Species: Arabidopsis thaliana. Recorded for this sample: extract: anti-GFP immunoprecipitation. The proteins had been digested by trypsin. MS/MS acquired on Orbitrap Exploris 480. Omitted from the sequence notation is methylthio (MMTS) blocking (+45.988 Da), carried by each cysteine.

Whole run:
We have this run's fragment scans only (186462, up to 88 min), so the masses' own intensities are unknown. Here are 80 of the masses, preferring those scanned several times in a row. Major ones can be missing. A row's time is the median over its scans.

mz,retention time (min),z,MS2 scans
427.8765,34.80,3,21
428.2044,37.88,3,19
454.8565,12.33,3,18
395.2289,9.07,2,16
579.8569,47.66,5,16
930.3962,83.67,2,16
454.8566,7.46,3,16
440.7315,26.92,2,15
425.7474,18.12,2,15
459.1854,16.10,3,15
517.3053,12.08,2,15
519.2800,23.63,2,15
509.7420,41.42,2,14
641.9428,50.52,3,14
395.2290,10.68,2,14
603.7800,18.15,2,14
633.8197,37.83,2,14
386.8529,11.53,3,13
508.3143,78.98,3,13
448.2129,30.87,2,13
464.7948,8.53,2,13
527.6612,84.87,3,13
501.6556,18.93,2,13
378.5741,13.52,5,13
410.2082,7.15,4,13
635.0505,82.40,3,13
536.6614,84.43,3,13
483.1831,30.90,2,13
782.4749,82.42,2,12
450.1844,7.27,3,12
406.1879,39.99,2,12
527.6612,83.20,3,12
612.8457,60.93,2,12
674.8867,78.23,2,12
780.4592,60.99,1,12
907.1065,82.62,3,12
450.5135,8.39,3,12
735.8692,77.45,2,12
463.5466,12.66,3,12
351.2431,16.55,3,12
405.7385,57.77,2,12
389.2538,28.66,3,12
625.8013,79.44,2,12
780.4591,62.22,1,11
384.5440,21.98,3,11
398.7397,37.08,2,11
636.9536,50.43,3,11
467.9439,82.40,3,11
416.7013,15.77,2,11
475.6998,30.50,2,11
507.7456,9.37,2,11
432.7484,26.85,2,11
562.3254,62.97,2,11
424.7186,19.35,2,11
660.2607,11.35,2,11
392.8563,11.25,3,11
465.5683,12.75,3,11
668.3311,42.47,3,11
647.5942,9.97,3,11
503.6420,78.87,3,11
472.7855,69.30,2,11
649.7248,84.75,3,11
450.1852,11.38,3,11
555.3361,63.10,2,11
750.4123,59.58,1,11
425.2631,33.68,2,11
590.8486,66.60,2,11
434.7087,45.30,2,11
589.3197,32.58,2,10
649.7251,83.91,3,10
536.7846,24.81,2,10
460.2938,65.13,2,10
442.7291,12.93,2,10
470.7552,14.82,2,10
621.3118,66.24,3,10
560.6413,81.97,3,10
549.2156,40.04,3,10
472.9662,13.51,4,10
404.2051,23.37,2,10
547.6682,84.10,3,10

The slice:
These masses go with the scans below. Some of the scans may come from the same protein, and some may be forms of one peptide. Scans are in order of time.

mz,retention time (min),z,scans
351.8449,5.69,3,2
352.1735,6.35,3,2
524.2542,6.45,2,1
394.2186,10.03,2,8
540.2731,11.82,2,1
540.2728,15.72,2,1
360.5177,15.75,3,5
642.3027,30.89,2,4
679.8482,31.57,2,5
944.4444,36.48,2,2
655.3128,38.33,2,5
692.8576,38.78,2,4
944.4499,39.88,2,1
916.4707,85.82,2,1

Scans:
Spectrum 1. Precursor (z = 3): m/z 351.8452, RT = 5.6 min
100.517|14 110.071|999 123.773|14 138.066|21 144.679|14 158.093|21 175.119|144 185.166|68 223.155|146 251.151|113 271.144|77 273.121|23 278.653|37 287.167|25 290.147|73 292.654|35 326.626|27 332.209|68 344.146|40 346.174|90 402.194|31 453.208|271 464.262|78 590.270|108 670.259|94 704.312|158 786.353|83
Proposed peptides:
- HLVNHYDR (confidence 99%)
Protein: SH3 domain-containing protein 1 (SH3P1, Q9C865)
Fragment assignments:
- immonium H, 110.071
- y1-NH3, 158.093
- y1, 175.119
- a2, 223.155
- b2, 251.151
- y2-NH3, 273.121
- y2, 290.147
- b5-NH3^2, 292.654
- b3-H2O, 332.209
- y5-NH3^2, 344.146
- precursor-NH3^3, 346.174
- y6^2, 402.194
- y3, 453.208
- b4, 464.262
- y4, 590.270
- y5, 704.312
- y6-NH3, 786.353

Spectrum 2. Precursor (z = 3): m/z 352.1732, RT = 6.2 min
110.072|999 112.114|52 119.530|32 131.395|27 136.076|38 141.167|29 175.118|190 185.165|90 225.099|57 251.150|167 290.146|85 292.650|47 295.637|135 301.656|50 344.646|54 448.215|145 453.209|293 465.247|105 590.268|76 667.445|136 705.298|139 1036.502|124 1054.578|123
Against scan 1, the neutral mass is about 0.98 Da heavier. Recurring here: that scan's b2, y1, y2, y3 and y4. Shifted by that mass: scan 1's b4 to 465.247, y5 to 705.298.
Proposed peptides:
- HLVN(deam)HYDR (confidence 99%)
Protein: SH3 domain-containing protein 1 (SH3P1, Q9C865)
Fragment assignments:
- immonium H, 110.072
- immonium Y, 136.076
- y1, 175.118
- b2, 251.150
- y2, 290.146
- b5-H2O^2, 292.650
- y4^2, 295.637
- b5^2, 301.656
- b4-NH3, 448.215
- y3, 453.209
- b4, 465.247
- y4, 590.268
- y5, 705.298

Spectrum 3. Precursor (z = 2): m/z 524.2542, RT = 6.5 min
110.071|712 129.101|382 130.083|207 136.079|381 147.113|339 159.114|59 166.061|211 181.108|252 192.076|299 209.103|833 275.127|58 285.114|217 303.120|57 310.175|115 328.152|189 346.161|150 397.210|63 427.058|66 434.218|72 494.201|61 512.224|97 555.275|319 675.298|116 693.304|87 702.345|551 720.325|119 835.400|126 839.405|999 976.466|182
Proposed peptides:
- AHHFGTSYK (confidence 99%)
Protein: SH3 domain-containing protein 1 (SH3P1, Q9C865)
Fragment assignments:
- immonium H, 110.071
- y1-H2O, 129.101
- immonium Y, 136.079
- y1, 147.113
- a2, 181.108
- b2, 209.103
- int. HH, 275.127
- y2, 310.175
- b3-H2O, 328.152
- b3, 346.161
- y3, 397.210
- y5, 555.275
- y6, 702.345
- b7-H2O, 720.325
- y7, 839.405
- y8, 976.466

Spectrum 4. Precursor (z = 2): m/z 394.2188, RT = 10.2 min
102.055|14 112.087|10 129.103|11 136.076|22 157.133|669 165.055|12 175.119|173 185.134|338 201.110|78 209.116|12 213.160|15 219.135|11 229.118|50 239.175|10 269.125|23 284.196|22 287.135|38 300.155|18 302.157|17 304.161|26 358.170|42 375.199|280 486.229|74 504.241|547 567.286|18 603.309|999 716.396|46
Proposed peptides:
- ALVEAER (confidence 99%)
Protein: SH3 domain-containing protein 1 (SH3P1, Q9C865)
Fragment assignments:
- immonium E, 102.055
- immonium R-NH3, 112.087
- a2, 157.133
- y1, 175.119
- int. LV, 213.160
- int. VE, 229.118
- b3, 284.196
- y2-NH3, 287.135
- int. VEA, 300.155
- y5^2, 302.157
- y2, 304.161
- y3-NH3, 358.170
- y3, 375.199
- y4-H2O, 486.229
- y4, 504.241
- y5, 603.309
- y6, 716.396

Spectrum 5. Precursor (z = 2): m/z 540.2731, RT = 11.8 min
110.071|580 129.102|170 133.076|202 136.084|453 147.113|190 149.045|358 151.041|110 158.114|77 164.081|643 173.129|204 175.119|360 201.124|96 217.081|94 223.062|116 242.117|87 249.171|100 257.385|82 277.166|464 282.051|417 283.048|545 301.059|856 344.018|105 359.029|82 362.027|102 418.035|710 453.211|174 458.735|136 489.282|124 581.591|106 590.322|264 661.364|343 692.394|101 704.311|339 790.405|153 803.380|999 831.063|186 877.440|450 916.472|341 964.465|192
Against scan 1, this peptide measures about 26.02 Da heavier. Recurring here: that scan's y1, y3 and y5. Shifted by that mass: that scan's b2 to 277.166.
Proposed peptides:
- (+26)-HLVNHYDR (confidence 80%)
Protein: SH3 domain-containing protein 1 (SH3P1, Q9C865), if the peptide is right
Fragment assignments:
- immonium H, 110.071
- b1, 164.081
- y1, 175.119
- a2, 249.171
- b2, 277.166
- y3, 453.211
- y7^2, 458.735
- y5, 704.311
- b6, 790.405
- y6, 803.380
- y7, 916.472

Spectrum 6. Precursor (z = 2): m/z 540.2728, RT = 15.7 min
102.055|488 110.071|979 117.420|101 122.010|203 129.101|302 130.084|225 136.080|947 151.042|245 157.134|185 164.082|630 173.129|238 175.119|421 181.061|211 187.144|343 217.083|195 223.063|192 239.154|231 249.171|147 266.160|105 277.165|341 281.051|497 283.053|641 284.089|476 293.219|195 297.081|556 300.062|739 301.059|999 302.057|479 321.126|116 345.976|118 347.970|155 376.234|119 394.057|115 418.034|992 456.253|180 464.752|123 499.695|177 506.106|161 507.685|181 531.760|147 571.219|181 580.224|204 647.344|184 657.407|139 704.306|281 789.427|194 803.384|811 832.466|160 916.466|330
Against scan 1, the neutral mass is about 26.02 Da heavier. The peaks in common include that scan's y1 and y5. Moved by the same mass: scan 1's b2 to 277.165.
Proposed peptides:
- (+26)-HLVNHYDR (confidence 75%)
Protein: SH3 domain-containing protein 1 (SH3P1, Q9C865), if the peptide is right
Fragment assignments:
- immonium H, 110.071
- b1, 164.082
- y1, 175.119
- a2, 249.171
- b2, 277.165
- b3, 376.234
- precursor-NH3^2, 531.760
- y5, 704.306
- y6, 803.384
- y7, 916.466

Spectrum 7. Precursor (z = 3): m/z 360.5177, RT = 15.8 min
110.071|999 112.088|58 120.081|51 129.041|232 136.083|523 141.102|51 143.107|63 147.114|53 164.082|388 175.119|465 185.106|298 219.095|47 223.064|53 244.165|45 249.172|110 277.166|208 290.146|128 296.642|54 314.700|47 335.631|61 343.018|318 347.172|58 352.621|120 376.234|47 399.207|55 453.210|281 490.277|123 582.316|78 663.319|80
Against scan 1, this peptide measures about 26.02 Da heavier. The peaks in common include that scan's y1, y2 and y3. Moved by the same mass: that scan's b2 to 277.166, b4 to 490.277.
Proposed peptides:
- (+26)-HLVNHYDR (confidence 90%)
Protein: SH3 domain-containing protein 1 (SH3P1, Q9C865)
Fragment assignments:
- immonium H, 110.071
- immonium R-NH3, 112.088
- b1, 164.082
- y1, 175.119
- a2, 249.172
- b2, 277.166
- y2, 290.146
- b3, 376.234
- y3, 453.210
- b4, 490.277

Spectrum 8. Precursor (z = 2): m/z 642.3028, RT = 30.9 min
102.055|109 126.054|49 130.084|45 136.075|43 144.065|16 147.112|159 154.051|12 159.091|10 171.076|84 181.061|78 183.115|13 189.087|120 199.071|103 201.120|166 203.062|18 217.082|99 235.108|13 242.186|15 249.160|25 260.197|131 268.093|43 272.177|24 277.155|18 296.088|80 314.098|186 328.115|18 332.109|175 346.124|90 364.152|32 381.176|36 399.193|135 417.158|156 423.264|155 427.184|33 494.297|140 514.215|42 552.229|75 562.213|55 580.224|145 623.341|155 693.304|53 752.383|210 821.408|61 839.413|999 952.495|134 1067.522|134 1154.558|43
Proposed peptides:
- ESDISEEAYIK (confidence 99%)
Protein: SH3 domain-containing protein 1 (SH3P1, Q9C865)
Fragment assignments:
- a1, 102.055
- y1-NH3, 130.084
- immonium Y, 136.075
- y1, 147.112
- a2, 189.087
- b2-H2O, 199.071
- b2, 217.082
- int. AY, 235.108
- y2-H2O, 242.186
- int. YI-CO, 249.160
- y2, 260.197
- int. YI, 277.155
- b3-H2O, 314.098
- int. SEE-H2O, 328.115
- b3, 332.109
- int. SEE, 346.124
- int. EAY, 364.152
- int. SEEA, 417.158
- y3, 423.264
- b4-H2O, 427.184
- y4, 494.297
- b5-H2O, 514.215
- y5, 623.341
- y6, 752.383
- y7-H2O, 821.408
- y7, 839.413
- y8, 952.495
- y9, 1067.522
- y10, 1154.558

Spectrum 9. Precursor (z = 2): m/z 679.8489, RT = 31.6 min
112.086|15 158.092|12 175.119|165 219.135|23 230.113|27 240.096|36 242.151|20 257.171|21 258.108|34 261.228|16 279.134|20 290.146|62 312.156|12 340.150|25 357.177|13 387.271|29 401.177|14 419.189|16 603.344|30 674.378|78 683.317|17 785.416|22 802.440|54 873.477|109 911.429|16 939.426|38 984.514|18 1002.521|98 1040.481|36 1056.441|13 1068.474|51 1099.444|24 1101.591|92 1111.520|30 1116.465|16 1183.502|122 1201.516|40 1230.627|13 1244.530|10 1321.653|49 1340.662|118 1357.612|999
Proposed peptides:
- QEVEAQATDVLR (confidence 99%)
Protein: SH3 domain-containing protein 1 (SH3P1, Q9C865)
Fragment assignments:
- immonium R-NH3, 112.086
- y1-NH3, 158.092
- y1, 175.119
- a2, 230.113
- b2-H2O, 240.096
- b2, 258.108
- b3-NH3, 340.150
- b3, 357.177
- y3, 387.271
- y5, 603.344
- y6, 674.378
- y7-NH3, 785.416
- y7, 802.440
- y8, 873.477
- y9-H2O, 984.514
- y9, 1002.521
- y10, 1101.591
- y11, 1230.627

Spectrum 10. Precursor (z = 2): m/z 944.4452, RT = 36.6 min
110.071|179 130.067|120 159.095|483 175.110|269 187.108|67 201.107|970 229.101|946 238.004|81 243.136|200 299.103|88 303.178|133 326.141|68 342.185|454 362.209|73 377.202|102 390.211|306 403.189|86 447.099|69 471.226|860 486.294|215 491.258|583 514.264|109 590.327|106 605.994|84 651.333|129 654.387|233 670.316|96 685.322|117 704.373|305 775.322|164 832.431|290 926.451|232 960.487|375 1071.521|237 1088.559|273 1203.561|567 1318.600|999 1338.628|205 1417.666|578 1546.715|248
Proposed peptides:
- (+26)-AMLEVDDQQQNVTSQR (confidence 85%)
Protein: SH3 domain-containing protein 1 (SH3P1, Q9C865)
Fragment assignments:
- a2, 201.107
- b2, 229.101
- int. LE, 243.136
- y2, 303.178
- b3, 342.185
- y3, 390.211
- b4, 471.226
- y4, 491.258
- y5, 590.327
- b6, 685.322
- y6, 704.373
- y7, 832.431
- y8, 960.487
- y9-NH3, 1071.521
- y10, 1203.561
- y11, 1318.600
- y12, 1417.666
- y13, 1546.715

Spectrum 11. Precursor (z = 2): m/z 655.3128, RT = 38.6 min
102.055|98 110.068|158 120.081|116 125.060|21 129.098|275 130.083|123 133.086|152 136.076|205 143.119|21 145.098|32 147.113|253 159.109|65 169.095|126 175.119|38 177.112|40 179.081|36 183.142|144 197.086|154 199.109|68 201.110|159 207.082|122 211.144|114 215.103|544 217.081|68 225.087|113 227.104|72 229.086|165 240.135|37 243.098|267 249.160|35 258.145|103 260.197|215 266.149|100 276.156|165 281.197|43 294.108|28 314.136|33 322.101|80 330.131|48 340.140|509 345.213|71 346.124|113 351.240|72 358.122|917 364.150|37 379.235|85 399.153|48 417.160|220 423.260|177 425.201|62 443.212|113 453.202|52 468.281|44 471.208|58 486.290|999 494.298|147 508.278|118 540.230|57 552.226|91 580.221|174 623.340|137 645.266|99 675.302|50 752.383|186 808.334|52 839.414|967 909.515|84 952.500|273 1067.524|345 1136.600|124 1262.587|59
Against scan 8, the neutral mass is about 26.02 Da heavier. Shared peaks include scan 8's y2, y3, y4, y5, y6, y7, y8 and y9. Moved by the same mass: that scan's b2 to 243.098, b3 to 358.122.
Proposed peptides:
- (+26)-ESDISEEAYIK (confidence 85%)
Protein: SH3 domain-containing protein 1 (SH3P1, Q9C865)
Fragment assignments:
- immonium E, 102.055
- immonium Y, 136.076
- y1, 147.113
- a2, 215.103
- int. SE, 217.081
- b2-H2O, 225.087
- b2, 243.098
- y2, 260.197
- a3, 330.131
- int. SEE, 346.124
- b3, 358.122
- int. EAY, 364.150
- int. SEEA, 417.160
- y3, 423.260
- a4, 443.212
- b4-H2O, 453.202
- b4, 471.208
- y4, 494.298
- b5-H2O, 540.230
- y5, 623.340
- y6, 752.383
- y7, 839.414
- y8, 952.500
- y9, 1067.524

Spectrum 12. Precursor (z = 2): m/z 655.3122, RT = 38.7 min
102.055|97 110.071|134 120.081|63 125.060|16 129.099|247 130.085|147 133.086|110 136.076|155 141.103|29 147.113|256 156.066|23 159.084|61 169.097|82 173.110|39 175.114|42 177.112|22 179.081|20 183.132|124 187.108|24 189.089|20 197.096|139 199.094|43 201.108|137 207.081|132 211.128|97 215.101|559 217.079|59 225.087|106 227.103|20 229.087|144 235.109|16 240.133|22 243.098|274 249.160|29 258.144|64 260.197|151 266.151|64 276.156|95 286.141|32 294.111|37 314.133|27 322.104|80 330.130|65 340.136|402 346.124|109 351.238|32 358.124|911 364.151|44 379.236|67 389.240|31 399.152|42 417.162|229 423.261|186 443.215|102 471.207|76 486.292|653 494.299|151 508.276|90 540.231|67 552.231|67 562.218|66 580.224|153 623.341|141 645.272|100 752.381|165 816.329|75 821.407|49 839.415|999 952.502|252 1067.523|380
Same precursor as scan 11 and at about the same time. Shared peaks include that scan's y2, y3, y4, y5, y6, y7, y8 and y9.
Proposed peptides:
- (+26)-ESDISEEAYIK (confidence 90%)
Protein: SH3 domain-containing protein 1 (SH3P1, Q9C865)
Fragment assignments:
- immonium E, 102.055
- y1-NH3, 130.085
- immonium Y, 136.076
- y1, 147.113
- b1, 156.066
- a2, 215.101
- b2-H2O, 225.087
- int. AY, 235.109
- b2, 243.098
- y2, 260.197
- a3, 330.130
- int. SEE, 346.124
- b3, 358.124
- int. EAY, 364.151
- int. SEEA, 417.162
- y3, 423.261
- a4, 443.215
- b4, 471.207
- y4, 494.299
- b5-H2O, 540.231
- y5, 623.341
- y6, 752.381
- b7, 816.329
- y7-H2O, 821.407
- y7, 839.415
- y8, 952.502
- y9, 1067.523

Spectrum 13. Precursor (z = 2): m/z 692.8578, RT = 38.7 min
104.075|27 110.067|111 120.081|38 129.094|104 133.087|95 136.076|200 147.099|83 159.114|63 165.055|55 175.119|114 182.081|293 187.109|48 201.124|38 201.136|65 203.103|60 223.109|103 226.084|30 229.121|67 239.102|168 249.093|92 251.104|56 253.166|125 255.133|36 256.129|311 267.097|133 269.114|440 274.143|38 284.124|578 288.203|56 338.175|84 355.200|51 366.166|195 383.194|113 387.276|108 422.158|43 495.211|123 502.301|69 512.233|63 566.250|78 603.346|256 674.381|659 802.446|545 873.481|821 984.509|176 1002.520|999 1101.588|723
Proposed peptides:
- (+26)-QEVEAQATDVLR (confidence 50%)
Protein: SH3 domain-containing protein 1 (SH3P1, Q9C865), if the peptide is right
Fragment assignments:
- y1, 175.119
- a2, 256.129
- b2-NH3, 267.097
- b2, 284.124
- y2, 288.203
- a3, 355.200
- b3-NH3, 366.166
- b3, 383.194
- y3, 387.276
- b4-NH3, 495.211
- y4, 502.301
- b4, 512.233
- b5-NH3, 566.250
- y5, 603.346
- y6, 674.381
- y7, 802.446
- y8, 873.481
- y9-H2O, 984.509
- y9, 1002.520
- y10, 1101.588

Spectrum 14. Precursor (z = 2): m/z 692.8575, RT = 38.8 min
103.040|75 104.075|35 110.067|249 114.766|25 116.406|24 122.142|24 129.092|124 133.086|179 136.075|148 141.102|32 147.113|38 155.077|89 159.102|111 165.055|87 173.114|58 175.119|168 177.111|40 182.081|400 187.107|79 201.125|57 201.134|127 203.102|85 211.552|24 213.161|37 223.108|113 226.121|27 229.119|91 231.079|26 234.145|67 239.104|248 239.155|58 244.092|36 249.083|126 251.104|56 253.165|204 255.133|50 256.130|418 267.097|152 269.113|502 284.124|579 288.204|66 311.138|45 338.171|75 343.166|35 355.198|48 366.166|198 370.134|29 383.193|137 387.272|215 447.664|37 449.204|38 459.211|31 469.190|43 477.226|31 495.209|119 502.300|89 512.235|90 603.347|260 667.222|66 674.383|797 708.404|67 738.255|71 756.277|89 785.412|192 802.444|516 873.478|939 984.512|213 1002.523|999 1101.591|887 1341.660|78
Relative to scan 9, this peptide measures about 26.02 Da heavier. Recurring here: scan 9's y1, y3, y5, y6, y7, y8, y9 and y10. Moved by the same mass: that scan's b2 to 284.124, b3 to 383.193.
Proposed peptides:
- (+26)-QEVEAQATDVLR (confidence 80%)
Protein: SH3 domain-containing protein 1 (SH3P1, Q9C865), if the peptide is right
Fragment assignments:
- y1, 175.119
- int. EV-CO, 201.125
- int. VL, 213.161
- int. EV, 229.119
- a2, 256.130
- b2-NH3, 267.097
- b2, 284.124
- y2, 288.204
- a3, 355.198
- b3-NH3, 366.166
- b3, 383.193
- y3, 387.272
- b4-NH3, 495.209
- y4, 502.300
- b4, 512.235
- y5, 603.347
- y6, 674.383
- y7-NH3, 785.412
- y7, 802.444
- y8, 873.478
- y9-H2O, 984.512
- y9, 1002.523
- y10, 1101.591

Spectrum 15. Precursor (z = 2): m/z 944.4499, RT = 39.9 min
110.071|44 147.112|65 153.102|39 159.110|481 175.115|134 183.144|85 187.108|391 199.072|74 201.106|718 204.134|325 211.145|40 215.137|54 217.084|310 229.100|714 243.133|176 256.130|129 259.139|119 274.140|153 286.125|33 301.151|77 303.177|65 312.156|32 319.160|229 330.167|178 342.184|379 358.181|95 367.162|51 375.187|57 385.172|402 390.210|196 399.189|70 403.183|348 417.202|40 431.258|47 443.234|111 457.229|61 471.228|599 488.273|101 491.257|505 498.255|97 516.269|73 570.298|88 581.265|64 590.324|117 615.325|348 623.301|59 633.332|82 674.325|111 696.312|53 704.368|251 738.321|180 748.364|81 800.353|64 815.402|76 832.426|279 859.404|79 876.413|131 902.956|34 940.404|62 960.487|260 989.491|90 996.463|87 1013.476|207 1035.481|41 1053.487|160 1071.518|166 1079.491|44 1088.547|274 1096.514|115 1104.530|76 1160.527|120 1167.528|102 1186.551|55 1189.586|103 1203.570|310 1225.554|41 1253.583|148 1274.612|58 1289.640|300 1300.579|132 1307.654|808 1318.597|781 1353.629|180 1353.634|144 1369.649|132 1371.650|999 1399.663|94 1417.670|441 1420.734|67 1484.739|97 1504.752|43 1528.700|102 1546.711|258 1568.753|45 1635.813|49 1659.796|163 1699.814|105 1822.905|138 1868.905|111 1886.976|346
Same precursor as scan 10, but 3 min later. The peaks in common include scan 10's y5, y6, y7, y8, y10, y11, y12 and y13.
Proposed peptides:
- (+26)-AMLEVDDQQQNVTSQR (confidence 90%)
Protein: SH3 domain-containing protein 1 (SH3P1, Q9C865)
Fragment assignments:
- a2, 201.106
- b2, 229.100
- y2, 303.177
- b3, 342.184
- y3, 390.210
- a4, 443.234
- int. LEVD, 457.229
- b4, 471.228
- y4, 491.257
- b5, 570.298
- y5, 590.324
- y6, 704.368
- b7, 800.353
- y7-NH3, 815.402
- y7, 832.426
- y8, 960.487
- y9-NH3, 1071.518
- y9, 1088.547
- y10-NH3, 1186.551
- y10, 1203.570
- y11-H2O, 1300.579
- y11, 1318.597
- y12-H2O, 1399.663
- y12, 1417.670
- y13-H2O, 1528.700
- y13, 1546.711
- y14, 1659.796

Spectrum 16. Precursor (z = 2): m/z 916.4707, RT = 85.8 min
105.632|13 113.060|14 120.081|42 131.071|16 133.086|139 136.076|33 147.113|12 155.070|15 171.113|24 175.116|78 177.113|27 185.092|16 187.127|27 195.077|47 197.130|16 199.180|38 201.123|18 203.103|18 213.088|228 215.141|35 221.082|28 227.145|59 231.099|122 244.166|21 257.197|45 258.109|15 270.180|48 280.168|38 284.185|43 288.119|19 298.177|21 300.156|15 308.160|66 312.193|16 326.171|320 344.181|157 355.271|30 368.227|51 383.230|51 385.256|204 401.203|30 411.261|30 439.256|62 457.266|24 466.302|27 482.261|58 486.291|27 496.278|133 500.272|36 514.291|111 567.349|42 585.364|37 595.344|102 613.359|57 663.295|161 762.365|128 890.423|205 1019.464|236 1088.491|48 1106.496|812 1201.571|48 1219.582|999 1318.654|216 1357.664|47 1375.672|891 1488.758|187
Proposed peptides:
- ETLLGVLSEQVCEPIR (confidence 99%)
Protein: SH3 domain-containing protein 1 (SH3P1, Q9C865)
Fragment assignments:
- int. LG, 171.113
- int. TL-H2O, 197.130
- int. LS, 201.123
- a2, 203.103
- b2-H2O, 213.088
- int. TL, 215.141
- b2, 231.099
- int. EQ, 258.109
- int. LGV, 270.180
- b3-H2O, 326.171
- b3, 344.181
- y3-NH3, 368.227
- y3, 385.256
- b4-H2O, 439.256
- b4, 457.266
- a5, 486.291
- b5-H2O, 496.278
- b5, 514.291
- a6, 585.364
- b6-H2O, 595.344
- b6, 613.359
- y5, 663.295
- y6, 762.365
- y7, 890.423
- y8, 1019.464
- y9-H2O, 1088.491
- y9, 1106.496
- y10-H2O, 1201.571
- y10, 1219.582
- y12-H2O, 1357.664
- y12, 1375.672
- y13, 1488.758

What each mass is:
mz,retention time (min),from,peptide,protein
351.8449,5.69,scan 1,HLVNHYDR,SH3P1
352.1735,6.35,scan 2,HLVN(deam)HYDR,SH3P1
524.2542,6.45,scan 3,AHHFGTSYK,SH3P1
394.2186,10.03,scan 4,ALVEAER,SH3P1
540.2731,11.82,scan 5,(+26)-HLVNHYDR (uncertain),"SH3P1, if the peptide is right"
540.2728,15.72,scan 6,(+26)-HLVNHYDR (uncertain),"SH3P1, if the peptide is right"
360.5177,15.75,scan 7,(+26)-HLVNHYDR,SH3P1
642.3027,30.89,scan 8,ESDISEEAYIK,SH3P1
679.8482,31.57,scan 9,QEVEAQATDVLR,SH3P1
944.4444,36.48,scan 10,(+26)-AMLEVDDQQQNVTSQR,SH3P1
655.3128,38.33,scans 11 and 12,(+26)-ESDISEEAYIK,SH3P1
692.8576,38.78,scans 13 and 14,(+26)-QEVEAQATDVLR (uncertain),"SH3P1, if the peptide is right"
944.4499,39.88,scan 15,(+26)-AMLEVDDQQQNVTSQR,SH3P1
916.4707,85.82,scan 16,ETLLGVLSEQVCEPIR,SH3P1

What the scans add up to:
- Scans 1, 2, 3, 4, 7, 8, 9, 10, 11, 12, 15 and 16: 7 peptides of SH3 domain-containing protein 1 (SH3P1, Q9C865). These scans cover residues 107-115, 122-137, 150-157, 160-171, 178-188, 213-228 and 231-237 of its 439 residues. Scans 5, 6, 13 and 14 may belong here too.